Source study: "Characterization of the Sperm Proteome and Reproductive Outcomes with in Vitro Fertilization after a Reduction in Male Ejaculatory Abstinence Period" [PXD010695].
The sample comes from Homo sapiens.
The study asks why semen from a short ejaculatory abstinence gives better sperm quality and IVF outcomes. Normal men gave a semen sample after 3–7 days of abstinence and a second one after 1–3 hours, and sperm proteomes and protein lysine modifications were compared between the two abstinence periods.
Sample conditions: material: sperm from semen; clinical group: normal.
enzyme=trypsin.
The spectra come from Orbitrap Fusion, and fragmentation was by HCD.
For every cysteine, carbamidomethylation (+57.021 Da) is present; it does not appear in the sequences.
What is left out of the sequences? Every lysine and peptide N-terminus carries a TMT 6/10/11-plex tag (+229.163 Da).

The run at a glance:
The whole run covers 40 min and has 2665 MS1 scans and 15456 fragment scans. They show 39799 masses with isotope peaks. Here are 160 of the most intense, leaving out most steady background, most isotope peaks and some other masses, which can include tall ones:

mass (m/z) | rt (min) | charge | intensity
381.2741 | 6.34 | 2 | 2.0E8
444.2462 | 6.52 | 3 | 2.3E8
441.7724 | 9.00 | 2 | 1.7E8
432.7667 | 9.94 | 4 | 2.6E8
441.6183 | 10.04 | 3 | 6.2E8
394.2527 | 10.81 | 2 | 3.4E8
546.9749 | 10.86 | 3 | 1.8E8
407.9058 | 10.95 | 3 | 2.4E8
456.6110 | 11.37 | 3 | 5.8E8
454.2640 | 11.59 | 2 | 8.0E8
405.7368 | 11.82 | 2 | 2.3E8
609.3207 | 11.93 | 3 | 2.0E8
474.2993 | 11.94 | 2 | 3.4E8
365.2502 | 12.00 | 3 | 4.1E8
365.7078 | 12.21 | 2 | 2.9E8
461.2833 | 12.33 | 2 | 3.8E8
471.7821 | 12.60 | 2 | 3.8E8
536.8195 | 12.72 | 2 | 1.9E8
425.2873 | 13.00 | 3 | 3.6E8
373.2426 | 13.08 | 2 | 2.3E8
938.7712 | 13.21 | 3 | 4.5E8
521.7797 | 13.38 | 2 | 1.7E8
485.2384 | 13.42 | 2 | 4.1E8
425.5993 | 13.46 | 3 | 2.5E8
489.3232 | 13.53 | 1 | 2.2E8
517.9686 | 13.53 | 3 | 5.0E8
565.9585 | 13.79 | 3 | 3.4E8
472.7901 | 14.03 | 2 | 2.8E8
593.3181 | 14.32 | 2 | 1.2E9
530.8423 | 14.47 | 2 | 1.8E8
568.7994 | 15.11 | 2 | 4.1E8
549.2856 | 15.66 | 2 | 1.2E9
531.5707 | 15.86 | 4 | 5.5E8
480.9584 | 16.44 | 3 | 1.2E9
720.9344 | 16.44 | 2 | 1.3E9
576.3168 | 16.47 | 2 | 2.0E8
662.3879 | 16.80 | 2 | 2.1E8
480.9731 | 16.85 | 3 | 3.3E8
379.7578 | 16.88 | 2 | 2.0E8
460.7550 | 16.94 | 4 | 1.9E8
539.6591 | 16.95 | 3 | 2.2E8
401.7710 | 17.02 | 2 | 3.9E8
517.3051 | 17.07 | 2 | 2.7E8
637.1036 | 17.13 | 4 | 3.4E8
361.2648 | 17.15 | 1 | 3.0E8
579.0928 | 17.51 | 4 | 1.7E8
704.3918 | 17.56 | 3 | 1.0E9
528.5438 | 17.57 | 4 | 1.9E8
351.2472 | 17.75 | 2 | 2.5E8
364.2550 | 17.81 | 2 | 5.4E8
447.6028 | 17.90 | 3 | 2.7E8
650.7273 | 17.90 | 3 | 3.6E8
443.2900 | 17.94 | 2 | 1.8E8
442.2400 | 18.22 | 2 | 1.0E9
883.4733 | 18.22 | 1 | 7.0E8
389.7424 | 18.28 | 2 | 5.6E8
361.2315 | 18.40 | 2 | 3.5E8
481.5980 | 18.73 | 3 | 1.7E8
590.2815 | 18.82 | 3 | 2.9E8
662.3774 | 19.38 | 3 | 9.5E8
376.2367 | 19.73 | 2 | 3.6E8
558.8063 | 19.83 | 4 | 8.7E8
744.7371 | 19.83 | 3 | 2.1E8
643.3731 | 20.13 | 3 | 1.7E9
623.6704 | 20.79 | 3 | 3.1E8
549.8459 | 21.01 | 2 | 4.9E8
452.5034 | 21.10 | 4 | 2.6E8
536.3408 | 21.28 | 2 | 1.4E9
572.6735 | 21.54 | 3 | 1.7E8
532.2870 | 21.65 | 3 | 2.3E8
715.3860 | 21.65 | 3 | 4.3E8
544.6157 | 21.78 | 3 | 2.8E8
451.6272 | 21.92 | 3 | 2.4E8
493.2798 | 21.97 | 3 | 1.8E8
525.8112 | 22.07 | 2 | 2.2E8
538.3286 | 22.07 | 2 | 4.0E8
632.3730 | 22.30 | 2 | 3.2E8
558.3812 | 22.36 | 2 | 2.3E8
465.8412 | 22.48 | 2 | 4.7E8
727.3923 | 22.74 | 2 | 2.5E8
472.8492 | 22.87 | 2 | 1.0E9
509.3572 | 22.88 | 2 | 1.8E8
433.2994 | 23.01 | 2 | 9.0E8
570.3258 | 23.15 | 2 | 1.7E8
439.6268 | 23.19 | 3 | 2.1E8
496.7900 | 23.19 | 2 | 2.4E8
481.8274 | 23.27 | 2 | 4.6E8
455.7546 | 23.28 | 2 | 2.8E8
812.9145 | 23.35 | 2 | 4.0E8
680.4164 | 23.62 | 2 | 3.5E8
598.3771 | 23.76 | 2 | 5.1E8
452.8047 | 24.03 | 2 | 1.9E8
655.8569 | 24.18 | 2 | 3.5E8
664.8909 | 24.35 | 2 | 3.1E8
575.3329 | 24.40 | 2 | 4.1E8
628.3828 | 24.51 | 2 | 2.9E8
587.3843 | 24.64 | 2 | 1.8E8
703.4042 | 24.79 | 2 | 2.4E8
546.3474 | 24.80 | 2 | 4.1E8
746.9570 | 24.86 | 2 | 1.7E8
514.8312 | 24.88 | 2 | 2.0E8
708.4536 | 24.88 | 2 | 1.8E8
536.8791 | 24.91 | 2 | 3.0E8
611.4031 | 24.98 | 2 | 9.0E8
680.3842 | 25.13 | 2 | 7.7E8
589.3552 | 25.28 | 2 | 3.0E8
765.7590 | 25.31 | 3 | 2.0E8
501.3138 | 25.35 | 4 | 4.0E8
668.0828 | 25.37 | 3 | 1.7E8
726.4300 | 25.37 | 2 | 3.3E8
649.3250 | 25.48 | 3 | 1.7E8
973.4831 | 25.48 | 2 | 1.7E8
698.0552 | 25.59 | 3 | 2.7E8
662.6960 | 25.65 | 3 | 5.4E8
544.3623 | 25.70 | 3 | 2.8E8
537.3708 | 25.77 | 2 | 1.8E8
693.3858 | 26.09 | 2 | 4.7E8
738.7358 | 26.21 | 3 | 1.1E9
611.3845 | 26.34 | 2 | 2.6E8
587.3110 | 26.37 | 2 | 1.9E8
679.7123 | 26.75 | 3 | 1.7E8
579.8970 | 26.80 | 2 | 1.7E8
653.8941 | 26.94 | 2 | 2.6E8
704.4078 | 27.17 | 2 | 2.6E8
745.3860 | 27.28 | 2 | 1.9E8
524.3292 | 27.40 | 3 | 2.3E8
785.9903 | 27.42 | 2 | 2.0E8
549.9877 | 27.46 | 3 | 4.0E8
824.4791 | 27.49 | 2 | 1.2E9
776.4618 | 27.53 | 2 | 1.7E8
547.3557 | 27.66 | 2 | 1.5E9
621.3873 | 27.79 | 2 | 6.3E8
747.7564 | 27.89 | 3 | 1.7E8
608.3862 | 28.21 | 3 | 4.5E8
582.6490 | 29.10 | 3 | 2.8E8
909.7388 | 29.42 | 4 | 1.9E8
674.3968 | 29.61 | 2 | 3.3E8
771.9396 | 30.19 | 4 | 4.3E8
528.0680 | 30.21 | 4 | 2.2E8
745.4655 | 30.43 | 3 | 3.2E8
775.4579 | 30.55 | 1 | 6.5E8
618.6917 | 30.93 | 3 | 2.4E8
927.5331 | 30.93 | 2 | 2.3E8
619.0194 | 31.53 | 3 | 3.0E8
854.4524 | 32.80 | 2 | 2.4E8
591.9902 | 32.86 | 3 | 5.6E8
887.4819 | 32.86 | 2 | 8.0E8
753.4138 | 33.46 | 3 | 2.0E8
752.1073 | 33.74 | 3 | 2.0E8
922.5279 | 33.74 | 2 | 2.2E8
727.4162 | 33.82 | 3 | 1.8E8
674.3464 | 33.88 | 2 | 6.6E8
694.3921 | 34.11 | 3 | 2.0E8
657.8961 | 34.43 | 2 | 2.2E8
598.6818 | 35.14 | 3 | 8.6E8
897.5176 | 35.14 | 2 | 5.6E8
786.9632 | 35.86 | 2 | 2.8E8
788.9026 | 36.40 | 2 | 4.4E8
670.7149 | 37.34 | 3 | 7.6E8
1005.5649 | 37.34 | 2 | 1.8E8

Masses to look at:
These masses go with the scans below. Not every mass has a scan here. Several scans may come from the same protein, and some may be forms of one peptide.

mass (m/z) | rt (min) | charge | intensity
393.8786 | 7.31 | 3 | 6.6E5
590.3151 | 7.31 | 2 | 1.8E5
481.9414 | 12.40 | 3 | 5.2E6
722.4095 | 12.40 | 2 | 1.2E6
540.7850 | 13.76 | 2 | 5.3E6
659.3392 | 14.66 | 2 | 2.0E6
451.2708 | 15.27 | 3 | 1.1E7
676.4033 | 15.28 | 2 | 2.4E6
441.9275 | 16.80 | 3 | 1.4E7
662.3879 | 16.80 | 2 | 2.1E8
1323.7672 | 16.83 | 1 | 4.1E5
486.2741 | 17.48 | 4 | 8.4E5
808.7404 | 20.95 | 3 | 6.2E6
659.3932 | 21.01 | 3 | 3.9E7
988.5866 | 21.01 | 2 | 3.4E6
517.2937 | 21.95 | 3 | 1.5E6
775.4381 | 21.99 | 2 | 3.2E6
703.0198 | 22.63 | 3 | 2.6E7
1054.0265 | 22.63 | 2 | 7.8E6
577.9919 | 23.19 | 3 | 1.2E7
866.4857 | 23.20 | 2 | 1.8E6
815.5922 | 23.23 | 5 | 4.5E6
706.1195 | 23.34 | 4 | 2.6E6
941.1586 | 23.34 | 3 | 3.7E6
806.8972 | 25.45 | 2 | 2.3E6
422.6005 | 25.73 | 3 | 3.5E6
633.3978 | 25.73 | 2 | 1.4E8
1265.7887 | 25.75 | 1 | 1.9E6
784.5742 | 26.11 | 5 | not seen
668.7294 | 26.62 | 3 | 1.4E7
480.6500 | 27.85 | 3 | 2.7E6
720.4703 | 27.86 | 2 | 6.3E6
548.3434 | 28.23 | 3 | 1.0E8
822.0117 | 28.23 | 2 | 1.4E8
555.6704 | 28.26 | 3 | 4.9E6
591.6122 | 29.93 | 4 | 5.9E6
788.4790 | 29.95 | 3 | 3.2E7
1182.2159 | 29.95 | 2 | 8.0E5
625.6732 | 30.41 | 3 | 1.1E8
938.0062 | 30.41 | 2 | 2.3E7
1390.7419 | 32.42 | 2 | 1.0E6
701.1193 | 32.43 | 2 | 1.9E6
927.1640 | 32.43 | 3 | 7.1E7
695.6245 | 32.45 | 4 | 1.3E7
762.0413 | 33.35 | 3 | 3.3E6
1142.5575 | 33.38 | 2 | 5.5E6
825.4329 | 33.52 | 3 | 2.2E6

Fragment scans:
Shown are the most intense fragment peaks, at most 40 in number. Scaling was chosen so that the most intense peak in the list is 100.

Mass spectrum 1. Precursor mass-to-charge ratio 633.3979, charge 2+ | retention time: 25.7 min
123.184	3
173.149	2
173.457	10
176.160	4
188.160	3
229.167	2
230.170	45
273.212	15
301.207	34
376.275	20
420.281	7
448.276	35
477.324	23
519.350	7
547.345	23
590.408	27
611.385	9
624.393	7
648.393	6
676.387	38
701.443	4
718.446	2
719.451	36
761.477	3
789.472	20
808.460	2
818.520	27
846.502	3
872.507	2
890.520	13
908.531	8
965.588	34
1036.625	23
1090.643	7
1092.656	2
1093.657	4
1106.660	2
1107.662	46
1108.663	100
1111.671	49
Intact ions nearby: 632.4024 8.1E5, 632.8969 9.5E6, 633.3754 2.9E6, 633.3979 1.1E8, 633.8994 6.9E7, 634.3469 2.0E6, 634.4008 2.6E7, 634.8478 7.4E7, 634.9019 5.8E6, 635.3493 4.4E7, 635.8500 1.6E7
Peptide call: AFVELTK
Posterior probability: 0.99
Peak annotations: {"376.275": "y1", "477.324": "y2", "590.408": "y3", "719.451": "y4", "818.520": "y5", "965.588": "y6", "301.207": "b1", "448.276": "b2", "547.345": "b3", "676.387": "b4", "789.472": "b5", "890.520": "b6", "701.443": "y4-H2O", "872.507": "b6-H2O", "273.212": "a1", "420.281": "a2", "519.350": "a3", "648.393": "a4", "761.477": "a5", "624.393": "prec-H2O^2", "230.170": "tag ion"}

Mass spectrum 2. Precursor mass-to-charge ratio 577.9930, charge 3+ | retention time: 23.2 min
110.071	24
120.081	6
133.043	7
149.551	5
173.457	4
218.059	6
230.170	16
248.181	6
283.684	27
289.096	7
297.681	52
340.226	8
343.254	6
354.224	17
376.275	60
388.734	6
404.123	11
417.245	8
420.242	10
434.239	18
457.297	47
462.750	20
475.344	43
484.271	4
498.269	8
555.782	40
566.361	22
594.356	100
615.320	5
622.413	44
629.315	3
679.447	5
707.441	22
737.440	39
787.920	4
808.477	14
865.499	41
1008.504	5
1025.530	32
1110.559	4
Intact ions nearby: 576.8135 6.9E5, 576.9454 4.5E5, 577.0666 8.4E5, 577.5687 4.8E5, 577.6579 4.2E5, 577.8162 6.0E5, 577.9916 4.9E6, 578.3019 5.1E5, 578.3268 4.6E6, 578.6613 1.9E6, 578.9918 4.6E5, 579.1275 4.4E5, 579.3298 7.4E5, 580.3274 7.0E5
Peptide call: LNHLCGADFVK
Posterior probability: 0.99
Peak annotations: {"376.275": "y1", "475.344": "y2", "622.413": "y3", "737.440": "y4", "808.477": "y5", "865.499": "y6", "1025.530": "y7", "343.254": "b1", "457.297": "b2", "594.356": "b3", "297.681": "b3^2", "707.441": "b4", "354.224": "b4^2", "434.239": "b5^2", "462.750": "b6^2", "498.269": "b7^2", "1110.559": "b8", "555.782": "b8^2", "629.315": "b9^2", "1008.504": "y7-NH3", "566.361": "a3", "679.447": "a4", "218.059": "int. CG", "289.096": "int. CGA", "404.123": "int. CGAD", "110.071": "imm(H)", "120.081": "imm(F)", "133.043": "imm(C(cam))", "230.170": "tag ion"}

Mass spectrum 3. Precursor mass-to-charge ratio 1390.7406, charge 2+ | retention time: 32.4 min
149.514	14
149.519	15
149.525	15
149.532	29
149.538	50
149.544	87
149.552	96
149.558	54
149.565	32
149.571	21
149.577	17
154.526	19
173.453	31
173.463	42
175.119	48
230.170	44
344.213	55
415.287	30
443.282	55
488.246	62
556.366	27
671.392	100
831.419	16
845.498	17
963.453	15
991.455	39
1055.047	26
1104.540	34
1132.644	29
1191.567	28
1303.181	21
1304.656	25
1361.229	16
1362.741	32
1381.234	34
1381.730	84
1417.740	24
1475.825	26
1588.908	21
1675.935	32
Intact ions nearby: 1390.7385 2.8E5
Peptide call: NVLDCCISLLTESSLKPTDR as its M+1 isotope
Posterior probability: 0.99
Peak annotations: {"175.119": "y1", "488.246": "y4", "845.498": "y5", "1132.644": "y8", "1362.741": "y10", "1475.825": "y11", "1588.908": "y12", "1675.935": "y13", "1055.047": "y16^2", "344.213": "b1", "443.282": "b2", "556.366": "b3", "671.392": "b4", "831.419": "b5", "991.455": "b6", "1104.540": "b7", "1191.567": "b8", "1304.656": "b9", "1417.740": "b10", "1303.181": "b19^2", "415.287": "a2", "963.453": "a6", "1381.234": "prec-H2O^2", "1381.730": "prec-NH3^2", "230.170": "tag ion"}

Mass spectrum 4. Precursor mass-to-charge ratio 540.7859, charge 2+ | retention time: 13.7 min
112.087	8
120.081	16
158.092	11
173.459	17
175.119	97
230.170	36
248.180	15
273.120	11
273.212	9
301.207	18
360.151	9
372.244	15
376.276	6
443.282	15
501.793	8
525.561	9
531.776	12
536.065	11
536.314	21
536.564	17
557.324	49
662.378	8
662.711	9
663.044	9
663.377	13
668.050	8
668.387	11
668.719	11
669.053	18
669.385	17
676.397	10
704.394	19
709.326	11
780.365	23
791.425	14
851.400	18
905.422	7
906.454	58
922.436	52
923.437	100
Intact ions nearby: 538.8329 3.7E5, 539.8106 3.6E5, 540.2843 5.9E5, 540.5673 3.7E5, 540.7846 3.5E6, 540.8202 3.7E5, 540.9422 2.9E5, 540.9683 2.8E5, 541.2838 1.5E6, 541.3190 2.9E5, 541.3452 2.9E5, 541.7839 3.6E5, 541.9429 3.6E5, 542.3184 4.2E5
Peptide call: AAANFSDR
Posterior probability: 0.99
Peak annotations: {"175.119": "y1", "709.326": "y6", "780.365": "y7", "301.207": "b1", "372.244": "b2", "443.282": "b3", "557.324": "b4", "704.394": "b5", "791.425": "b6", "906.454": "b7", "158.092": "y1-NH3", "273.120": "y2-NH3", "360.151": "y3-NH3", "273.212": "a1", "676.397": "a5", "531.776": "prec-H2O^2", "112.087": "imm(R-NH3)", "120.081": "imm(F)", "230.170": "tag ion"}

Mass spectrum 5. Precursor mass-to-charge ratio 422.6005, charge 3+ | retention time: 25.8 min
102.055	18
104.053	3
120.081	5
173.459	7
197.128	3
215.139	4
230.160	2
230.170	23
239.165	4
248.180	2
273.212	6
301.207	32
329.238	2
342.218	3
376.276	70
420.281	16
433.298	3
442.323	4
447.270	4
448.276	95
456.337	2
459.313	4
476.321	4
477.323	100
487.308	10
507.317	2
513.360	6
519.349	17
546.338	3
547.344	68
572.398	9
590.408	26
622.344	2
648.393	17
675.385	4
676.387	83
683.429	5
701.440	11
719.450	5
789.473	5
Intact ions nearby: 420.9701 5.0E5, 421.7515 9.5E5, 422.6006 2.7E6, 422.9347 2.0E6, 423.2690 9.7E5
Same neutral mass as scan 1, at another charge and at about the same time. Recurring here: that scan's b2, b3, b4, b5, y1, y2, y3 and y4.
Peptide call: AFVELTK
Posterior probability: 0.99
Peak annotations: {"376.276": "y1", "477.323": "y2", "239.165": "y2^2", "590.408": "y3", "719.450": "y4", "301.207": "b1", "448.276": "b2", "547.344": "b3", "676.387": "b4", "789.473": "b5", "459.313": "y2-H2O", "230.160": "y2-H2O^2", "572.398": "y3-H2O", "701.440": "y4-H2O", "273.212": "a1", "420.281": "a2", "519.349": "a3", "648.393": "a4", "197.128": "int. LT-H2O", "215.139": "int. LT", "102.055": "imm(E)", "120.081": "imm(F)", "230.170": "tag ion"}

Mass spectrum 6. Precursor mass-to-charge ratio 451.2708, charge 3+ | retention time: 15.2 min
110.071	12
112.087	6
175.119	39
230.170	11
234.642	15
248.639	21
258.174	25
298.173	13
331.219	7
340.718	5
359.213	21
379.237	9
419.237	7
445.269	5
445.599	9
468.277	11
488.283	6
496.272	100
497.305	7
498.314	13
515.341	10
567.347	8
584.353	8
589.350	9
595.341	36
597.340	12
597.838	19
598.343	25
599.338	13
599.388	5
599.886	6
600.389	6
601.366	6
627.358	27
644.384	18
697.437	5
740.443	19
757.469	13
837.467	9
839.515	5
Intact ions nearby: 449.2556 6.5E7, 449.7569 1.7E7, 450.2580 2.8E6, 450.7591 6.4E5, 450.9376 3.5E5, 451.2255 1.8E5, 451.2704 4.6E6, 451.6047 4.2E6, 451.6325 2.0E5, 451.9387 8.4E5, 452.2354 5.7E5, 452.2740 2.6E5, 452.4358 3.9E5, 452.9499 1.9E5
Peptide call: EHVIEALRR
Posterior probability: 0.99
Peak annotations: {"175.119": "y1", "331.219": "y2", "515.341": "y4", "258.174": "y4^2", "644.384": "y5", "757.469": "y6", "379.237": "y6^2", "497.305": "y8^2", "359.213": "b1", "496.272": "b2", "248.639": "b2^2", "595.341": "b3", "298.173": "b3^2", "837.467": "b5", "419.237": "b5^2", "589.350": "b8^2", "498.314": "y4-NH3", "627.358": "y5-NH3", "740.443": "y6-NH3", "839.515": "y7-NH3", "468.277": "a2", "567.347": "a3", "445.269": "prec-H2O^3", "445.599": "prec-NH3^3", "110.071": "imm(H)", "112.087": "imm(R-NH3)", "230.170": "tag ion"}

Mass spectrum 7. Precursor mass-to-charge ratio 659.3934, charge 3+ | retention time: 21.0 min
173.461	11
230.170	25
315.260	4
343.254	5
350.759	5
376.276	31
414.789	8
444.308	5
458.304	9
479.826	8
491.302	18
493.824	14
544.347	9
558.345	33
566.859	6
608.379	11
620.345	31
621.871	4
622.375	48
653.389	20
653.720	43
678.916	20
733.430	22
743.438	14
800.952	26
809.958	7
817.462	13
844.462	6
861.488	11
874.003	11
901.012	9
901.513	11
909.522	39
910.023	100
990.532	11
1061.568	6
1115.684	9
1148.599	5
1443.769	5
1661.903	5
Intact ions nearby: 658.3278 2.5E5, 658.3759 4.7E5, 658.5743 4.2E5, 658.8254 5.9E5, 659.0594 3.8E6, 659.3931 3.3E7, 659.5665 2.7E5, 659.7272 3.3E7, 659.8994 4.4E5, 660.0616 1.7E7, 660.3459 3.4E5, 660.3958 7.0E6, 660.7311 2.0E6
Peptide call: IKQSAEQLEDK
Posterior probability: 0.99
Peak annotations: {"376.276": "y1", "491.302": "y2", "620.345": "y3", "733.430": "y4", "861.488": "y5", "990.532": "y6", "1061.568": "y7", "1148.599": "y8", "817.462": "y10^2", "343.254": "b1", "350.759": "b2^2", "414.789": "b3^2", "458.304": "b4^2", "493.824": "b5^2", "1115.684": "b6", "558.345": "b6^2", "622.375": "b7^2", "678.916": "b8^2", "743.438": "b9^2", "800.952": "b10^2", "844.462": "y5-NH3", "315.260": "a1", "653.389": "prec-H2O^3", "653.720": "prec-NH3^3", "230.170": "tag ion"}

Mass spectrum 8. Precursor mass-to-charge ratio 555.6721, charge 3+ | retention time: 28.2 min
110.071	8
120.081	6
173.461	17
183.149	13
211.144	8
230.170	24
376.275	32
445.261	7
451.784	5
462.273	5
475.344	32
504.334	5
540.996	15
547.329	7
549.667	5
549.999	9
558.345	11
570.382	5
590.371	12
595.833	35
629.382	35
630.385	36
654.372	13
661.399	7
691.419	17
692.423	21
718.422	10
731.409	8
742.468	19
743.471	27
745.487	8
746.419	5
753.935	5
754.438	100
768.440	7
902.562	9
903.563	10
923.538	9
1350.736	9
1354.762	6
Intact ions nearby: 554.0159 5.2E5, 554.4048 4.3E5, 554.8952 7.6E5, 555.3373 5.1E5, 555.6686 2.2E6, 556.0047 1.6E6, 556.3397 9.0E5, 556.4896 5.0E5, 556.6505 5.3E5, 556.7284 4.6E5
Peptide call: unassigned

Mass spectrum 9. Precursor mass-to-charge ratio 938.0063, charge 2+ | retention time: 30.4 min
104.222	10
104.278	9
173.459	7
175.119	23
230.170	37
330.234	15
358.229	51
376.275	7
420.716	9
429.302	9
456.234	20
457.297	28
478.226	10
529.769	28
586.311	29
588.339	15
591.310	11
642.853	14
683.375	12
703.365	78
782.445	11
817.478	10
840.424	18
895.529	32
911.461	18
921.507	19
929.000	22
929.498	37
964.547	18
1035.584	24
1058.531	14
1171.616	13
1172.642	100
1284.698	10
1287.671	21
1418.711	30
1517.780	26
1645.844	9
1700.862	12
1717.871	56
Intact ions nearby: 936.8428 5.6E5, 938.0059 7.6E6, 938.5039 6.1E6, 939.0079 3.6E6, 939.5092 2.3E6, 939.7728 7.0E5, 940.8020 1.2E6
Peptide call: QVMDHAFLLLSSER
Posterior probability: 0.99
Peak annotations: {"175.119": "y1", "478.226": "y4", "591.310": "y5", "817.478": "y7", "964.547": "y8", "1035.584": "y9", "1172.642": "y10", "1287.671": "y11", "1418.711": "y12", "1517.780": "y13", "358.229": "b1", "457.297": "b2", "588.339": "b3", "703.365": "b4", "840.424": "b5", "911.461": "b6", "1058.531": "b7", "529.769": "b7^2", "1171.616": "b8", "586.311": "b8^2", "1284.698": "b9", "642.853": "b9^2", "330.234": "a1", "429.302": "a2", "929.000": "prec-H2O^2", "929.498": "prec-NH3^2", "230.170": "tag ion"}

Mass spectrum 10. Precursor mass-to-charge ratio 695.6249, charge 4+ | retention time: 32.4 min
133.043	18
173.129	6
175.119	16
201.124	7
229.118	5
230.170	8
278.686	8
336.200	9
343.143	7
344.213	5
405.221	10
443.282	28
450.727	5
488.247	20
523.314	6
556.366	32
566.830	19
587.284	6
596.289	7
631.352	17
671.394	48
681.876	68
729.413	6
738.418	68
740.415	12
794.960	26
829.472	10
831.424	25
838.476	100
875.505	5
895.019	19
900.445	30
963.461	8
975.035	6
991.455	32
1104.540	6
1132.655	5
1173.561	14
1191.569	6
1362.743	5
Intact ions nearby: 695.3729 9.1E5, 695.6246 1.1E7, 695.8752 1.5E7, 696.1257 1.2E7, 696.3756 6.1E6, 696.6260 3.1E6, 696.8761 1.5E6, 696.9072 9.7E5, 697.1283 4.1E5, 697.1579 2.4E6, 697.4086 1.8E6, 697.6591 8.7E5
Peptide call: NVLDCCISLLTESSLKPTDR
Posterior probability: 0.99
Peak annotations: {"175.119": "y1", "488.247": "y4", "523.314": "y7^2", "1132.655": "y8", "566.830": "y8^2", "631.352": "y9^2", "1362.743": "y10", "681.876": "y10^2", "738.418": "y11^2", "794.960": "y12^2", "838.476": "y13^2", "895.019": "y14^2", "975.035": "y15^2", "344.213": "b1", "443.282": "b2", "556.366": "b3", "671.394": "b4", "831.424": "b5", "991.455": "b6", "1104.540": "b7", "1191.569": "b8", "729.413": "y11-H2O^2", "829.472": "y13-H2O^2", "1173.561": "b8-H2O", "963.461": "a6", "173.129": "int. IS-CO", "201.124": "int. IS", "229.118": "int. LD", "133.043": "imm(C(cam))", "230.170": "tag ion"}

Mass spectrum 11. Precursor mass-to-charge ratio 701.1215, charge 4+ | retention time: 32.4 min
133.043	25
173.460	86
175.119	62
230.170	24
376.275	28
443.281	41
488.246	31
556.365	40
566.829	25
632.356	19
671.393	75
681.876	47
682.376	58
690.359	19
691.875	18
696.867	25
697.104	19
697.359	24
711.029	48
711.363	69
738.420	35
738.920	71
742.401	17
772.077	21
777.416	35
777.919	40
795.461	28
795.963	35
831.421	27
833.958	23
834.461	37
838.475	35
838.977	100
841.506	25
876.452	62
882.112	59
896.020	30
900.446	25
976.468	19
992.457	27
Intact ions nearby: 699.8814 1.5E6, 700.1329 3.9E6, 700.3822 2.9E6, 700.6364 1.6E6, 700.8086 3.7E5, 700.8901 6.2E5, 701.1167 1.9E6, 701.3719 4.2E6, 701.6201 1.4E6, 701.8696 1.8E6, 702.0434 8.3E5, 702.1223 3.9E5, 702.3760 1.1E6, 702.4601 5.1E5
Peptide call: unknown

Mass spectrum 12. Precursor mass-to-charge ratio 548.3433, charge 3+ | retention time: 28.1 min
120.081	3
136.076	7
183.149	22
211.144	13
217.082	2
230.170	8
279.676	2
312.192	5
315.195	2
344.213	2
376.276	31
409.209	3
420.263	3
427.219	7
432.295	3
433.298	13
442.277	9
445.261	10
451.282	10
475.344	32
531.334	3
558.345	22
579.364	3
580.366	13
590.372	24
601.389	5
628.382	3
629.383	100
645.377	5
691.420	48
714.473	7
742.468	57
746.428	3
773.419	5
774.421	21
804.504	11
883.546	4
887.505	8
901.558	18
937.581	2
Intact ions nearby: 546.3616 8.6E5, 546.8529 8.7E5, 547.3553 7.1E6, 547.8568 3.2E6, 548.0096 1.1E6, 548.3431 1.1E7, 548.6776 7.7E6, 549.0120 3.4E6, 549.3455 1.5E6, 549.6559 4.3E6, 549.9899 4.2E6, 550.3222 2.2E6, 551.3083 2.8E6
Peptide call: NTLAIPLTDVK
Posterior probability: 0.99
Peak annotations: {"376.276": "y1", "475.344": "y2", "590.372": "y3", "691.420": "y4", "804.504": "y5", "901.558": "y6", "451.282": "y6^2", "344.213": "b1", "445.261": "b2", "558.345": "b3", "629.383": "b4", "742.468": "b5", "883.546": "y6-H2O", "442.277": "y6-H2O^2", "601.389": "a4", "714.473": "a5", "183.149": "int. IP-CO", "211.144": "int. IP", "217.082": "int. TD", "312.192": "int. PLT", "427.219": "int. PLTD", "230.170": "tag ion"}

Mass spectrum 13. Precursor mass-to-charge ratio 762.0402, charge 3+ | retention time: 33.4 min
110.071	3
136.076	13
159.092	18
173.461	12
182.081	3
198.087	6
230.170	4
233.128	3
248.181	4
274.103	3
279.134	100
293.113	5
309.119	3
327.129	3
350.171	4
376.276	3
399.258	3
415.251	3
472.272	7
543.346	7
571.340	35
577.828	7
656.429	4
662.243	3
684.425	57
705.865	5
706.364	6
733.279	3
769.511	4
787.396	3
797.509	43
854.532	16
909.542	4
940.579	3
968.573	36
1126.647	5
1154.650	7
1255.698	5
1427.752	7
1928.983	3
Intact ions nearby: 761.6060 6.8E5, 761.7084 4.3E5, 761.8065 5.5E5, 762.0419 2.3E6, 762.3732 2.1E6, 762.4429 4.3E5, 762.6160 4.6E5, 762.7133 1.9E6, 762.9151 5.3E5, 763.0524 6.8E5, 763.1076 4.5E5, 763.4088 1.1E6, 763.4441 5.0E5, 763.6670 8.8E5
Peptide call: GQGVLIGNWTGDYEGGTAPY
Posterior probability: 0.99
Peak annotations: {"182.081": "y1", "279.134": "y2", "350.171": "y3", "415.251": "b2", "472.272": "b3", "571.340": "b4", "684.425": "b5", "797.509": "b6", "854.532": "b7", "968.573": "b8", "1154.650": "b9", "1255.698": "b10", "1427.752": "b12", "543.346": "a4", "656.429": "a5", "769.511": "a6", "940.579": "a8", "274.103": "int. TGD", "293.113": "int. YE", "136.076": "imm(Y)", "159.092": "imm(W)", "230.170": "tag ion"}

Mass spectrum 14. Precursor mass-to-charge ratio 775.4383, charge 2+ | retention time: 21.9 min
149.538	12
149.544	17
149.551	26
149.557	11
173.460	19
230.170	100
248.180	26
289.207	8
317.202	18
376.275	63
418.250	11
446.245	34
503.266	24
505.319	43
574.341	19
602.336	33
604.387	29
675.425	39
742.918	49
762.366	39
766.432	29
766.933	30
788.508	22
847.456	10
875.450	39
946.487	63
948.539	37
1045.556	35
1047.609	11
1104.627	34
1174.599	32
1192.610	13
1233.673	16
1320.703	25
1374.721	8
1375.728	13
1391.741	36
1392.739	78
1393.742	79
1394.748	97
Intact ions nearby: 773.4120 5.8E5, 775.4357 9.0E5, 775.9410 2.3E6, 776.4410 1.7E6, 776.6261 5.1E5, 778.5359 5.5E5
Peptide call: SEGVCLAVEK
Posterior probability: 0.99
Peak annotations: {"376.275": "y1", "505.319": "y2", "604.387": "y3", "675.425": "y4", "788.508": "y5", "948.539": "y6", "1047.609": "y7", "1104.627": "y8", "1233.673": "y9", "317.202": "b1", "446.245": "b2", "503.266": "b3", "602.336": "b4", "762.366": "b5", "875.450": "b6", "946.487": "b7", "1045.556": "b8", "1174.599": "b9", "289.207": "a1", "418.250": "a2", "574.341": "a4", "847.456": "a6", "766.432": "prec-H2O^2", "230.170": "tag ion", "766.933": "prec-H2O^2+i"}

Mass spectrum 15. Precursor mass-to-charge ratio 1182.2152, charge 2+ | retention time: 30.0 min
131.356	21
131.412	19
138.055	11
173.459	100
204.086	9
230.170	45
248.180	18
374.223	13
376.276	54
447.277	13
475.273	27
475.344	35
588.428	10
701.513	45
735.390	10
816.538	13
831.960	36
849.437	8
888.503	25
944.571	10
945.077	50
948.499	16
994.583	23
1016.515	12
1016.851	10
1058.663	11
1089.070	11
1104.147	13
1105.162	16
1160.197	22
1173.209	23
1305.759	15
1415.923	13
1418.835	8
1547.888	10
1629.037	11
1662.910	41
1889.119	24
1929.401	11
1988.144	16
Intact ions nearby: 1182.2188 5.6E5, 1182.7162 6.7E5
Peptide call: GSTPYGGVKLEDLIVK
Posterior probability: 0.99
Peak annotations: {"376.276": "y1", "475.344": "y2", "588.428": "y3", "701.513": "y4", "816.538": "y5", "1058.663": "y7", "1415.923": "y8", "1629.037": "y11", "945.077": "y13^2", "374.223": "b2", "475.273": "b3", "735.390": "b5", "849.437": "b7", "948.499": "b8", "1305.759": "b9", "1418.835": "b10", "1547.888": "b11", "1662.910": "b12", "831.960": "b12^2", "888.503": "b13^2", "1988.144": "b15", "994.583": "b15^2", "447.277": "a3", "1173.209": "prec-H2O^2", "230.170": "tag ion"}

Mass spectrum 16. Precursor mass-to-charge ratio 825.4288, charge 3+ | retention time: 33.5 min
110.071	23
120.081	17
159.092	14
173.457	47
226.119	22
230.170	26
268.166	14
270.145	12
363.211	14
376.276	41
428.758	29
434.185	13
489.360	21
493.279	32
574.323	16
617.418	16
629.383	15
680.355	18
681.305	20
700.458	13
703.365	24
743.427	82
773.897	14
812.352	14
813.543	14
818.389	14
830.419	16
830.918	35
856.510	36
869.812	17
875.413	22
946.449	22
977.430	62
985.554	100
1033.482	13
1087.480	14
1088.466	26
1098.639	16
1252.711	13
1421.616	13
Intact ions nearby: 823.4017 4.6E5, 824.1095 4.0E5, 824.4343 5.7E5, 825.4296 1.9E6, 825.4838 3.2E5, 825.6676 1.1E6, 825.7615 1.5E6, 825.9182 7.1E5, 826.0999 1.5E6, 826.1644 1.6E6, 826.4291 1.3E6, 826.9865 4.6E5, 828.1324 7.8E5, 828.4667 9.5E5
Peptide call: LNATNIELATVQPGQNFHMF
Posterior probability: 0.90
Peak annotations: {"434.185": "y3", "977.430": "y8", "629.383": "b4", "743.427": "b5", "856.510": "b6", "985.554": "b7", "1098.639": "b8", "1088.466": "y9-NH3", "1252.711": "b10-H2O", "226.119": "int. QP", "110.071": "imm(H)", "120.081": "imm(F)", "230.170": "tag ion"}

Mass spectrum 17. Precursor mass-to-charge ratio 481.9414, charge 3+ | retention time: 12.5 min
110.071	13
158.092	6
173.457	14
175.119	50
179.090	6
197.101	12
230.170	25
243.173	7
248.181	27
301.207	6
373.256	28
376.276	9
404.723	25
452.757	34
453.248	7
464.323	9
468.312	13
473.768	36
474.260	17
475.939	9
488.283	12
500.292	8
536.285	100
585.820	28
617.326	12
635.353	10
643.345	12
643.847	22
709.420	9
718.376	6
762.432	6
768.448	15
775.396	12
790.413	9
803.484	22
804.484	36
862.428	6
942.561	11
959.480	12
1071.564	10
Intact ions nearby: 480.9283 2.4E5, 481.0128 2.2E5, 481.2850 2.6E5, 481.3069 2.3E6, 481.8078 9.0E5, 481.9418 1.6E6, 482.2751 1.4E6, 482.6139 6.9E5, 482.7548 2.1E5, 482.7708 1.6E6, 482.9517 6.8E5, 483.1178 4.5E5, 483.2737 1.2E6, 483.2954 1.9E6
Peptide call: VRPSGTEDVVR
Posterior probability: 0.99
Peak annotations: {"175.119": "y1", "373.256": "y3", "488.283": "y4", "617.326": "y5", "718.376": "y6", "775.396": "y7", "862.428": "y8", "959.480": "y9", "243.173": "b2^2", "1071.564": "b8", "536.285": "b8^2", "585.820": "b9^2", "635.353": "b10^2", "158.092": "y1-NH3", "468.312": "b2-NH3", "709.420": "b5-NH3", "475.939": "prec-H2O^3", "230.170": "tag ion"}

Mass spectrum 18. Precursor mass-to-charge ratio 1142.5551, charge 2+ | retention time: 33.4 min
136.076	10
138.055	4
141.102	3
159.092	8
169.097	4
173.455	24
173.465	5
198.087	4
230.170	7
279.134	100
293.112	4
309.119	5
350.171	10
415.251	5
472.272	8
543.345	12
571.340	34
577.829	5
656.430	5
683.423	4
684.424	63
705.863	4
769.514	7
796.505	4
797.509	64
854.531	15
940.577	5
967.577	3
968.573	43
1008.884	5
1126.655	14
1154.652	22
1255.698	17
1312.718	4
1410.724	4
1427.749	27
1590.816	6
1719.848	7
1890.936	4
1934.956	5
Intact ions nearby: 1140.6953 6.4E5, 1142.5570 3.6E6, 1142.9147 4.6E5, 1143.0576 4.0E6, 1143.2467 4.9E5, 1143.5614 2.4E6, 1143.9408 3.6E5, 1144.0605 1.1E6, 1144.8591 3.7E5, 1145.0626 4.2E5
The same neutral mass as scan 13, in a different charge state and at about the same time. Recurring here: that scan's b6, b7, b8, b9, b10, b12, y2 and y3.
Peptide call: GQGVLIGNWTGDYEGGTAPY
Posterior probability: 0.99
Peak annotations: {"279.134": "y2", "350.171": "y3", "415.251": "b2", "472.272": "b3", "571.340": "b4", "684.424": "b5", "797.509": "b6", "854.531": "b7", "968.573": "b8", "1154.652": "b9", "1255.698": "b10", "1312.718": "b11", "1427.749": "b12", "1590.816": "b13", "1719.848": "b14", "1934.956": "b17", "1410.724": "b12-NH3", "543.345": "a4", "656.430": "a5", "769.514": "a6", "940.577": "a8", "1126.655": "a9", "141.102": "int. AP-CO", "169.097": "int. AP", "293.112": "int. YE", "136.076": "imm(Y)", "159.092": "imm(W)", "230.170": "tag ion"}

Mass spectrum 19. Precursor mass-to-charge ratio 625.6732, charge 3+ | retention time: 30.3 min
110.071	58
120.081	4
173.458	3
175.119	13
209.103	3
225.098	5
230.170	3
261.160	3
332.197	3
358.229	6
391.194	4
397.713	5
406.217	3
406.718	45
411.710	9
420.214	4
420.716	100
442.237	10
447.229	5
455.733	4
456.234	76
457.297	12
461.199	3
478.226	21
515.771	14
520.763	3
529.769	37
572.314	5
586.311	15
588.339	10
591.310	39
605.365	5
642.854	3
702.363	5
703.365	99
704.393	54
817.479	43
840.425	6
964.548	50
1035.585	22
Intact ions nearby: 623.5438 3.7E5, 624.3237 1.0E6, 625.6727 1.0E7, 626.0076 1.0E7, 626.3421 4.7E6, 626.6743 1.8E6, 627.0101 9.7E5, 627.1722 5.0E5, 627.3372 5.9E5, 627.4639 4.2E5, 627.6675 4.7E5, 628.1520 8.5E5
The same neutral mass as scan 9, at another charge and at about the same time. The peaks in common include that scan's b8^2, b9^2, y1, y4, y5, y7, y8 and y9.
Peptide call: QVMDHAFLLLSSER
Posterior probability: 0.99
Peak annotations: {"175.119": "y1", "391.194": "y3", "478.226": "y4", "591.310": "y5", "704.393": "y6", "817.479": "y7", "964.548": "y8", "1035.585": "y9", "358.229": "b1", "457.297": "b2", "588.339": "b3", "703.365": "b4", "840.425": "b5", "420.716": "b5^2", "456.234": "b6^2", "529.769": "b7^2", "586.311": "b8^2", "642.854": "b9^2", "461.199": "y4-NH3", "411.710": "b5-H2O^2", "447.229": "b6-H2O^2", "520.763": "b7-H2O^2", "209.103": "int. HA", "261.160": "int. FL", "332.197": "int. AFL", "110.071": "imm(H)", "120.081": "imm(F)", "230.170": "tag ion"}

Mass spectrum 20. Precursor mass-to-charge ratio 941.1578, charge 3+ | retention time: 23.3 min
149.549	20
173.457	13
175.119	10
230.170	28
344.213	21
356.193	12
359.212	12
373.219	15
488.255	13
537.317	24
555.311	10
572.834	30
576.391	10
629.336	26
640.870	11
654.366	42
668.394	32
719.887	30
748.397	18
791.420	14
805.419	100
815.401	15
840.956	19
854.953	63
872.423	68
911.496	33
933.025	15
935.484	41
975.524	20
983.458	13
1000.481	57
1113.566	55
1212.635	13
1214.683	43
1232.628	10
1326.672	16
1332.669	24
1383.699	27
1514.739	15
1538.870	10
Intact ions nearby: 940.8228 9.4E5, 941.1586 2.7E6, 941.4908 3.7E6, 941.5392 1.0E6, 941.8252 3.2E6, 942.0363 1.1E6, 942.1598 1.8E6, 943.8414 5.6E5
Peptide call: EEVKEAYMGNVLQGGEGQAPTR
Posterior probability: 0.99
Peak annotations: {"175.119": "y1", "373.219": "y3", "629.336": "y6", "815.401": "y8", "872.423": "y9", "1000.481": "y10", "1113.566": "y11", "1212.635": "y12", "1326.672": "y13", "1383.699": "y14", "1514.739": "y15", "359.212": "b1", "488.255": "b2", "537.317": "b5^2", "572.834": "b6^2", "654.366": "b7^2", "719.887": "b8^2", "748.397": "b9^2", "805.419": "b10^2", "854.953": "b11^2", "911.496": "b12^2", "975.524": "b13^2", "356.193": "y3-NH3", "983.458": "y10-NH3", "935.484": "prec-NH3^3", "230.170": "tag ion"}

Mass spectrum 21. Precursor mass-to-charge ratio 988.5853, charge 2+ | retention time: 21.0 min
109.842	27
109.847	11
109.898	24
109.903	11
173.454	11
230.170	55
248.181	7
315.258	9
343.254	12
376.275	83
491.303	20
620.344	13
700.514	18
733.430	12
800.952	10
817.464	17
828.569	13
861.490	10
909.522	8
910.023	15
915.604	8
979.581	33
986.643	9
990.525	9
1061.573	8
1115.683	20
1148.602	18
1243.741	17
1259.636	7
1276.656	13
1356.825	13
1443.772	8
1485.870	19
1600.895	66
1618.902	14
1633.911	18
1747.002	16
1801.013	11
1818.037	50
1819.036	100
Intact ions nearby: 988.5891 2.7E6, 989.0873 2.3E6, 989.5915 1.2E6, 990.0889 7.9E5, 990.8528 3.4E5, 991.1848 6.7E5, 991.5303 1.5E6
Same neutral mass as scan 7, at another charge and at about the same time. Shared peaks include scan 7's y2, y3, y4, y5, y6, y7, y8 and y10^2.
Peptide call: IKQSAEQLEDK
Posterior probability: 0.99
Peak annotations: {"376.275": "y1", "491.303": "y2", "620.344": "y3", "733.430": "y4", "861.490": "y5", "990.525": "y6", "1061.573": "y7", "1148.602": "y8", "1276.656": "y9", "1633.911": "y10", "817.464": "y10^2", "343.254": "b1", "700.514": "b2", "828.569": "b3", "915.604": "b4", "986.643": "b5", "1115.683": "b6", "1243.741": "b7", "1356.825": "b8", "1485.870": "b9", "1600.895": "b10", "800.952": "b10^2", "1259.636": "y9-NH3", "315.258": "a1", "979.581": "prec-H2O^2", "230.170": "tag ion"}

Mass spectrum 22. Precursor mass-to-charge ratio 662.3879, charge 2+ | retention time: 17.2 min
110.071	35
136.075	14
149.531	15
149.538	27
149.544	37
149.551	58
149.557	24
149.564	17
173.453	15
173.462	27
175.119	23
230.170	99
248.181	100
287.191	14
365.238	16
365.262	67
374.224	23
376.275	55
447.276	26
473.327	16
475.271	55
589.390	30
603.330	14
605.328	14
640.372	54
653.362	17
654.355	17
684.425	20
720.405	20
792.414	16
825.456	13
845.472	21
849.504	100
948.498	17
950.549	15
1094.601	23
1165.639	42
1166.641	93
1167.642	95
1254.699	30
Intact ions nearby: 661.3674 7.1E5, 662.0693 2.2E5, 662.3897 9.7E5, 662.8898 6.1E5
Against scan 15, this peptide measures about 1039.65 Da lighter. Shared peaks include that scan's b2, b3, b8 and y1. Shifted by that mass: that scan's y11 to 589.390 (y4 here).
Peptide call: GSTPYGGVK
Posterior probability: 0.99
Peak annotations: {"376.275": "y1", "589.390": "y4", "849.504": "y6", "950.549": "y7", "287.191": "b1", "374.224": "b2", "475.271": "b3", "792.414": "b6", "948.498": "b8", "447.276": "a3", "136.075": "imm(Y)", "230.170": "tag ion"}

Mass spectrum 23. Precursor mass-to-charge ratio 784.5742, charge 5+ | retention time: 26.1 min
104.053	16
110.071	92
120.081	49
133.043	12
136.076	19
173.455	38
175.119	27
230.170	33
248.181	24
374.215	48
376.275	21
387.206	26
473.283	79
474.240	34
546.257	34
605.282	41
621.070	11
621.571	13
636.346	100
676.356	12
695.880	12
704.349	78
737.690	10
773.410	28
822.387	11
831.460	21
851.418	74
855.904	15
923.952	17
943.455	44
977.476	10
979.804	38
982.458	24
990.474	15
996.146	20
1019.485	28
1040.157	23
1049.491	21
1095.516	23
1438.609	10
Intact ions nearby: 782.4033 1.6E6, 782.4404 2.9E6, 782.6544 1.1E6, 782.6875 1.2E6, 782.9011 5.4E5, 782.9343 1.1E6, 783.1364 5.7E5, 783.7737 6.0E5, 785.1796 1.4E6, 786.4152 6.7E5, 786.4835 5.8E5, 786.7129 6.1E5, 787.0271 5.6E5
Peptide call: EDMVFMPDEDERKEYILNDTGCHYVGAAR
Posterior probability: 0.99
Peak annotations: {"175.119": "y1", "374.215": "y4", "473.283": "y5", "636.346": "y6", "773.410": "y7", "387.206": "y7^2", "546.257": "y10^2", "979.804": "y23^3", "474.240": "b2", "605.282": "b3", "704.349": "b4", "851.418": "b5", "982.458": "b6", "1438.609": "b10", "943.455": "b19^3", "996.146": "b21^3", "1049.491": "b22^3", "676.356": "a4", "104.053": "imm(M)", "110.071": "imm(H)", "120.081": "imm(F)", "133.043": "imm(C(cam))", "136.076": "imm(Y)", "230.170": "tag ion"}

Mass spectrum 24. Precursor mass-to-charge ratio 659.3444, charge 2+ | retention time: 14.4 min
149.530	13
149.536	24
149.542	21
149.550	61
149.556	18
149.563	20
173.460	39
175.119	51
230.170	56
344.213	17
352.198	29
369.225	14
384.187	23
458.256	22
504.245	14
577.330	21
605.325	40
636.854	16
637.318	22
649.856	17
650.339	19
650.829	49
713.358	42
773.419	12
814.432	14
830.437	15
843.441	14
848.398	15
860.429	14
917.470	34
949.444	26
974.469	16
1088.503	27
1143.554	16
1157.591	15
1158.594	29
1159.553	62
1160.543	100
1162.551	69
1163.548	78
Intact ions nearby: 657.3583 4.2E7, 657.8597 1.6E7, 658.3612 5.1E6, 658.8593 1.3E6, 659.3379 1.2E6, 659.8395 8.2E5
Peptide call: NNFPAGSPER
Posterior probability: 0.99
Peak annotations: {"175.119": "y1", "713.358": "y7", "860.429": "y8", "974.469": "y9", "344.213": "b1", "458.256": "b2", "605.325": "b3", "773.419": "b5", "830.437": "b6", "917.470": "b7", "1143.554": "b9", "384.187": "y3-NH3", "577.330": "a3", "650.339": "prec-H2O^2", "650.829": "prec-NH3^2", "230.170": "tag ion"}

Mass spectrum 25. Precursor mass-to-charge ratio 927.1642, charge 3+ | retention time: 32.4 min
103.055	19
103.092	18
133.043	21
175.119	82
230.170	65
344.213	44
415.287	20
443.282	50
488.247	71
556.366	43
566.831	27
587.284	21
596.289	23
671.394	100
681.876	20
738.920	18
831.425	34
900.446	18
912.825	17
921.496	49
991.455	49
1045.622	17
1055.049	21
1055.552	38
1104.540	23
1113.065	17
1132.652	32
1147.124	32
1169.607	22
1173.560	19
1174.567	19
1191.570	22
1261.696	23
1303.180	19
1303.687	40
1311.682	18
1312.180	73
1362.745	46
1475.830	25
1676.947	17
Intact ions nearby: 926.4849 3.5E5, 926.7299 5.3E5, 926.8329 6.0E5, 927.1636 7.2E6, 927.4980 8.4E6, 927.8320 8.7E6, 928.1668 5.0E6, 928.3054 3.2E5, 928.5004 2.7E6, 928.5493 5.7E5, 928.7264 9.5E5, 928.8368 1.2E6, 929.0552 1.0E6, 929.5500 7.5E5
The same neutral mass as scan 10, at another charge and at about the same time. Recurring here: scan 10's b7, b8, y1, y4, y8, y8^2, y10 and y10^2.
Peptide call: NVLDCCISLLTESSLKPTDR
Posterior probability: 0.99
Peak annotations: {"175.119": "y1", "488.247": "y4", "1045.622": "y7", "1132.652": "y8", "566.831": "y8^2", "1261.696": "y9", "1362.745": "y10", "681.876": "y10^2", "1475.830": "y11", "1055.049": "y16^2", "344.213": "b1", "443.282": "b2", "556.366": "b3", "671.394": "b4", "831.425": "b5", "991.455": "b6", "1104.540": "b7", "1191.570": "b8", "1303.180": "b19^2", "1173.560": "b8-H2O", "415.287": "a2", "921.496": "prec-NH3^3", "133.043": "imm(C(cam))", "230.170": "tag ion", "1055.552": "y16^2+i", "1174.567": "b8-H2O+i", "1303.687": "b19^2+i"}

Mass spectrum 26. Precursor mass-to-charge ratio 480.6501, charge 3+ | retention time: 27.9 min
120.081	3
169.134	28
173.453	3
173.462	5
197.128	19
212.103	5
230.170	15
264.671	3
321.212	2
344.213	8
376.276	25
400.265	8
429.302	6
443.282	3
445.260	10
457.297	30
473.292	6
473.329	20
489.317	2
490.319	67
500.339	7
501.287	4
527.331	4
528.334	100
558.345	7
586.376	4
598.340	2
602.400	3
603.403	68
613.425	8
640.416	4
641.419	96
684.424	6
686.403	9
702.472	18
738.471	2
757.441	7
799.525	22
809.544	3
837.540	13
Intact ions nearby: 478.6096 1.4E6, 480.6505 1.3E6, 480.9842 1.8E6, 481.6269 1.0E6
Peptide call: NLAIPVINK
Posterior probability: 0.99
Peak annotations: {"376.276": "y1", "490.319": "y2", "603.403": "y3", "702.472": "y4", "799.525": "y5", "400.265": "y5^2", "344.213": "b1", "457.297": "b2", "528.334": "b3", "641.419": "b4", "738.471": "b5", "837.540": "b6", "473.292": "y2-NH3", "586.376": "y3-NH3", "429.302": "a2", "500.339": "a3", "613.425": "a4", "809.544": "a6", "169.134": "int. PV-CO", "197.128": "int. PV", "230.170": "tag ion"}

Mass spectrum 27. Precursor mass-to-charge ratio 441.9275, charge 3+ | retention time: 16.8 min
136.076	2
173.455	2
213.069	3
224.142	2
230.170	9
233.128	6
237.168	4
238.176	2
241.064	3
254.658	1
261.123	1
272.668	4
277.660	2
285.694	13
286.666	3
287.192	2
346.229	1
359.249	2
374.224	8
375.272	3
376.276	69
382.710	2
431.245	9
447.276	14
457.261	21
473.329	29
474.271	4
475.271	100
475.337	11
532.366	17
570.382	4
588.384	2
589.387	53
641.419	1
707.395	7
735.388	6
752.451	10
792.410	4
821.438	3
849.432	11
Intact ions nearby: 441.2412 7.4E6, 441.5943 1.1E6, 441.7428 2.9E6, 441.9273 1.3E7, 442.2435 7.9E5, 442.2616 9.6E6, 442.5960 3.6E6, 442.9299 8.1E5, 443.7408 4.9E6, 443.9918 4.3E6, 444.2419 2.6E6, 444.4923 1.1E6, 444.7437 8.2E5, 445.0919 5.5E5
The same neutral mass as scan 22, at another charge and at about the same time. The peaks in common include that scan's b1, b2, b3, b6, y1 and y4.
Peptide call: GSTPYGGVK
Posterior probability: 0.99
Peak annotations: {"376.276": "y1", "238.176": "y2^2", "532.366": "y3", "589.387": "y4", "752.451": "y5", "287.192": "b1", "374.224": "b2", "475.271": "b3", "735.388": "b5", "792.410": "b6", "849.432": "b7", "359.249": "y1-NH3", "457.261": "b3-H2O", "346.229": "a2", "447.276": "a3", "707.395": "a5", "821.438": "a7", "233.128": "int. PY-CO", "261.123": "int. PY", "136.076": "imm(Y)", "230.170": "tag ion"}

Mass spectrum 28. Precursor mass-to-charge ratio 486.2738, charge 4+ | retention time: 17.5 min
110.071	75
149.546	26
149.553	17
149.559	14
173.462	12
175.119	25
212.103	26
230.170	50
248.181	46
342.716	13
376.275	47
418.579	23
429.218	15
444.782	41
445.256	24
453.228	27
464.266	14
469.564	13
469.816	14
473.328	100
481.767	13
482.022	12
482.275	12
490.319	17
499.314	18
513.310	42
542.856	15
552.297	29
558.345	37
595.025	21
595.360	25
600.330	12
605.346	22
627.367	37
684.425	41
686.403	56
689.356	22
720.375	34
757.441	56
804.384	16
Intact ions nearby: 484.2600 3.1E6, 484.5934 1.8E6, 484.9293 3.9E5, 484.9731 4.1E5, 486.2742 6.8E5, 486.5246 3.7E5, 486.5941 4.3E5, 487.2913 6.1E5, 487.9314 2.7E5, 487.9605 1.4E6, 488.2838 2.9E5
Peptide call: TKAEHLDHVMFR
Posterior probability: 0.99
Peak annotations: {"175.119": "y1", "453.228": "y3", "552.297": "y4", "689.356": "y5", "804.384": "y6", "444.782": "b4^2", "513.310": "b5^2", "627.367": "b7^2", "418.579": "b7^3", "464.266": "b8^3", "481.767": "prec-H2O^4", "482.022": "prec-NH3^4", "558.345": "int. KAE", "110.071": "imm(H)", "230.170": "tag ion", "482.275": "prec-NH3^4+i"}

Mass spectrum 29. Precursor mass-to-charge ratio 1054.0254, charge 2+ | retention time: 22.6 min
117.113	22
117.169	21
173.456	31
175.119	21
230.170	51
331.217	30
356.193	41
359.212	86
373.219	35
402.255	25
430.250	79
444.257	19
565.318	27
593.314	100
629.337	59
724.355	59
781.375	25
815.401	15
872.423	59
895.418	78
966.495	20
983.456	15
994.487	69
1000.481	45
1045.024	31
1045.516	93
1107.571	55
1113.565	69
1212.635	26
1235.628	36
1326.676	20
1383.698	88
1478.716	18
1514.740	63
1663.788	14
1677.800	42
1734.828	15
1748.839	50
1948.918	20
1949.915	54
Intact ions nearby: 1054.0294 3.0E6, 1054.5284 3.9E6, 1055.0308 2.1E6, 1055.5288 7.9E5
Compared with scan 20, the neutral mass is about 714.42 Da lighter. Recurring here: scan 20's y8, y9, y10, y11, y12, y13, y14 and y15.
Peptide call: EAYMGNVLQGGEGQAPTR
Posterior probability: 0.99
Peak annotations: {"175.119": "y1", "373.219": "y3", "444.257": "y4", "629.337": "y6", "815.401": "y8", "872.423": "y9", "1000.481": "y10", "1113.565": "y11", "1212.635": "y12", "1326.676": "y13", "1383.698": "y14", "1514.740": "y15", "1677.800": "y16", "1748.839": "y17", "359.212": "b1", "430.250": "b2", "593.314": "b3", "724.355": "b4", "781.375": "b5", "895.418": "b6", "994.487": "b7", "1107.571": "b8", "1235.628": "b9", "1478.716": "b12", "1663.788": "b14", "1734.828": "b15", "356.193": "y3-NH3", "983.456": "y10-NH3", "331.217": "a1", "402.255": "a2", "565.318": "a3", "966.495": "a7", "1045.024": "prec-H2O^2", "1045.516": "prec-NH3^2", "230.170": "tag ion"}

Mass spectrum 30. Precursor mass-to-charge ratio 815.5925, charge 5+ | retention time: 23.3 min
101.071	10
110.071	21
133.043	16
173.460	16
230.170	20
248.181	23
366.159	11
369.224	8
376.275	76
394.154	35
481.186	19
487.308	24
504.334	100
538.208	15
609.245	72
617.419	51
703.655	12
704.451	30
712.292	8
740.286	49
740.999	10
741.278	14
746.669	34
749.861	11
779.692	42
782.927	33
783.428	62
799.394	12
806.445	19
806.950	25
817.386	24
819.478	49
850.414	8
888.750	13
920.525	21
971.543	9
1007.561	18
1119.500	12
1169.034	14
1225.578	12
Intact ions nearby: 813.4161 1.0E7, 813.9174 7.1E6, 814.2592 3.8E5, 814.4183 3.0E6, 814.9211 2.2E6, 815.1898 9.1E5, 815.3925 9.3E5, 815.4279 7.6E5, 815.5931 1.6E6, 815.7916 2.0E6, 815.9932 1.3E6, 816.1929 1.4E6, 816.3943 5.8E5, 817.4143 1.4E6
Peptide call: TASPQQREMMDQAAAQLAQDNCELACCFIQK as its M+2 isotope
Posterior probability: 0.45
Peak annotations: {"376.275": "y1", "504.334": "y2", "617.419": "y3", "487.308": "y2-NH3", "101.071": "imm(Q)", "133.043": "imm(C(cam))", "230.170": "tag ion"}

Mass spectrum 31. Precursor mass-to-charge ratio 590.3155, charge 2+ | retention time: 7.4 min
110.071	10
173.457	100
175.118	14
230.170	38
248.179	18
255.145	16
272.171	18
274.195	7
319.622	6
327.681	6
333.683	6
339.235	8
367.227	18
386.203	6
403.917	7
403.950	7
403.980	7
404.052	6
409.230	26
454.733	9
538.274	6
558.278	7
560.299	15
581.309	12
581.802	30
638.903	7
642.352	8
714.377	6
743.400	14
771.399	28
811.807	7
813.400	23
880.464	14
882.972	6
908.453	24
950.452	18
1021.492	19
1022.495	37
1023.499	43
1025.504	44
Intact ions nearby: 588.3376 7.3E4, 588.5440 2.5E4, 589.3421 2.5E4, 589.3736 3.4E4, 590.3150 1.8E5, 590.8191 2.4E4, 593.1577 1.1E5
Peptide call: HFQEHPR
Posterior probability: 0.99
Peak annotations: {"175.118": "y1", "272.171": "y2", "409.230": "y3", "538.274": "y4", "813.400": "y6", "367.227": "b1", "642.352": "b3", "771.399": "b4", "386.203": "b4^2", "908.453": "b5", "454.733": "b5^2", "255.145": "y2-NH3", "339.235": "a1", "743.400": "a4", "880.464": "a5", "581.309": "prec-H2O^2", "581.802": "prec-NH3^2", "110.071": "imm(H)", "230.170": "tag ion"}

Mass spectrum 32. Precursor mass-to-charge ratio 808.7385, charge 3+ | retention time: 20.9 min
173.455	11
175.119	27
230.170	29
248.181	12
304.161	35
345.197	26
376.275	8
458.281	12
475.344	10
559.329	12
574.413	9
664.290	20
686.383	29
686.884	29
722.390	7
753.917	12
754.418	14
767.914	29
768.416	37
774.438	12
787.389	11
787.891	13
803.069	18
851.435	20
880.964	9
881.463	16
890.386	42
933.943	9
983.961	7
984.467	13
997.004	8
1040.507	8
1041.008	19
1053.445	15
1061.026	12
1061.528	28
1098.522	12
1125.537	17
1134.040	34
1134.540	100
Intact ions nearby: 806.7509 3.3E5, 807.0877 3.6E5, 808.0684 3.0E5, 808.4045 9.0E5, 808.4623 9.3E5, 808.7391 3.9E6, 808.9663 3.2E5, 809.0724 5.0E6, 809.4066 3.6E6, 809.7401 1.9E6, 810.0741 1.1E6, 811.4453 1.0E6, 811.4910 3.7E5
Peptide call: DITYEYKYPEGSSEER
Posterior probability: 0.99
Peak annotations: {"175.119": "y1", "304.161": "y2", "664.290": "y6", "890.386": "y8", "1053.445": "y9", "787.389": "y11^2", "983.961": "y14^2", "1040.507": "y15^2", "345.197": "b1", "458.281": "b2", "559.329": "b3", "722.390": "b4", "851.435": "b5", "686.383": "b7^2", "767.914": "b8^2", "880.964": "b10^2", "1061.026": "b14^2", "1125.537": "b15^2", "803.069": "prec-NH3^3", "230.170": "tag ion", "686.884": "b7^2+i", "768.416": "b8^2+i", "787.891": "y11^2+i", "881.463": "b10^2+i", "984.467": "y14^2+i", "1041.008": "y15^2+i", "1061.528": "b14^2+i"}

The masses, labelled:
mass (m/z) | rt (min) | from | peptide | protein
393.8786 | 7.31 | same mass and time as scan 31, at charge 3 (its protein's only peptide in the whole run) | HFQEHPR | MOSPD3 (rests on one peptide)
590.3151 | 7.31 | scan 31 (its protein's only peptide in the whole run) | HFQEHPR | MOSPD3 (rests on one peptide)
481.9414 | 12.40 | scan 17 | VRPSGTEDVVR | PGM3
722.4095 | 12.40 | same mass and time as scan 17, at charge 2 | VRPSGTEDVVR | PGM3
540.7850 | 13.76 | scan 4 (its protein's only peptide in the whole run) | AAANFSDR | CNOT1 (rests on one peptide)
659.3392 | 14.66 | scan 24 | NNFPAGSPER | UNC13B
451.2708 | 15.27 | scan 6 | EHVIEALRR | RPL10L (or a close relative)
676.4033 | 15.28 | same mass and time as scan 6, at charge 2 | EHVIEALRR | RPL10L (or a close relative)
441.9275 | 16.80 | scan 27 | GSTPYGGVK | ACAT1
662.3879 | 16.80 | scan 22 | GSTPYGGVK | ACAT1
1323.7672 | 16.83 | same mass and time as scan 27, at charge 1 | GSTPYGGVK | ACAT1
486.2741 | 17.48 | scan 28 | TKAEHLDHVMFR | PGM3
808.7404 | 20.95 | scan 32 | DITYEYKYPEGSSEER | TGM4
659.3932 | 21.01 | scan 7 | IKQSAEQLEDK | PGM3
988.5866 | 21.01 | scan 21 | IKQSAEQLEDK | PGM3
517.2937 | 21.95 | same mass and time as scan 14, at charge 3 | SEGVCLAVEK | PSMA5
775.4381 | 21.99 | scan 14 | SEGVCLAVEK | PSMA5
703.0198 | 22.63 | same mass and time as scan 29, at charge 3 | EAYMGNVLQGGEGQAPTR | ACAT1
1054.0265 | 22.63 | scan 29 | EAYMGNVLQGGEGQAPTR | ACAT1
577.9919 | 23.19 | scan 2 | LNHLCGADFVK | PGM3
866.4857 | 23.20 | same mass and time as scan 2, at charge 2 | LNHLCGADFVK | PGM3
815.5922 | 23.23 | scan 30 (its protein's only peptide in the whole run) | TASPQQREMMDQAAAQLAQDNCELACCFIQK as its M+2 isotope (only a guess) | CNOT1, if the peptide is right (rests on one peptide)
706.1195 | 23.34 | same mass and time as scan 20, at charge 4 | EEVKEAYMGNVLQGGEGQAPTR | ACAT1
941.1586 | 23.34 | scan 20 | EEVKEAYMGNVLQGGEGQAPTR | ACAT1
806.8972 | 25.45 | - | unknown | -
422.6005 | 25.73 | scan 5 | AFVELTK | PGM3
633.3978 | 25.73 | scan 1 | AFVELTK | PGM3
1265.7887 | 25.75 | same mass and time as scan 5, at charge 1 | AFVELTK | PGM3
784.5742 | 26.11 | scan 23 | EDMVFMPDEDERKEYILNDTGCHYVGAAR | TGM4
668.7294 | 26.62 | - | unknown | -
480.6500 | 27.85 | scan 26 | NLAIPVINK | RAP1GDS1
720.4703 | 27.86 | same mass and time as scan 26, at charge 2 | NLAIPVINK | RAP1GDS1
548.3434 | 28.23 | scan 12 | NTLAIPLTDVK | TGM4
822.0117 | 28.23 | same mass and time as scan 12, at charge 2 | NTLAIPLTDVK | TGM4
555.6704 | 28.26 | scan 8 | unknown | -
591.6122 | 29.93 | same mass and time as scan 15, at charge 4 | GSTPYGGVKLEDLIVK | ACAT1
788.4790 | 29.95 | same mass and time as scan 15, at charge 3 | GSTPYGGVKLEDLIVK | ACAT1
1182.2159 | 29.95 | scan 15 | GSTPYGGVKLEDLIVK | ACAT1
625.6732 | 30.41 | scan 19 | QVMDHAFLLLSSER | TGM4
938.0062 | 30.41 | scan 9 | QVMDHAFLLLSSER | TGM4
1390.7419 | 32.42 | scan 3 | NVLDCCISLLTESSLKPTDR as its M+1 isotope | TGM4
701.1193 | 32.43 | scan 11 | unknown | -
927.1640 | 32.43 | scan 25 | NVLDCCISLLTESSLKPTDR | TGM4
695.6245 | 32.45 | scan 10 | NVLDCCISLLTESSLKPTDR | TGM4
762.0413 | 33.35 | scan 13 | GQGVLIGNWTGDYEGGTAPY | TGM4
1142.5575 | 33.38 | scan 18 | GQGVLIGNWTGDYEGGTAPY | TGM4
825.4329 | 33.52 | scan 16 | LNATNIELATVQPGQNFHMF | PSMA5

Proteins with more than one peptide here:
- Scans 1, 2, 5, 7, 17, 21 and 28: 5 peptides of Phosphoacetylglucosamine mutase (PGM3, O95394). These scans cover residues 30-41, 190-196, 245-255, 387-397 and 495-505 of its 542 residues.
- Scans 3, 9, 10, 12, 13, 18, 19, 23, 25 and 32: 6 peptides of Protein-glutamine gamma-glutamyltransferase 4 (TGM4, P49221). These scans cover residues 144-172, 187-206, 225-244, 433-462 and 611-621 of its 684 residues.
- Scans 14 and 16: 2 peptides of Proteasome subunit alpha type-5 (PSMA5, P28066). These scans cover residues 43-52 and 210-229 of its 241 residues.
- Scans 15, 20, 22, 27 and 29: 4 peptides of Acetyl-CoA acetyltransferase, mitochondrial (ACAT1, P24752). These scans cover residues 84-105 and 166-181 of its 427 residues.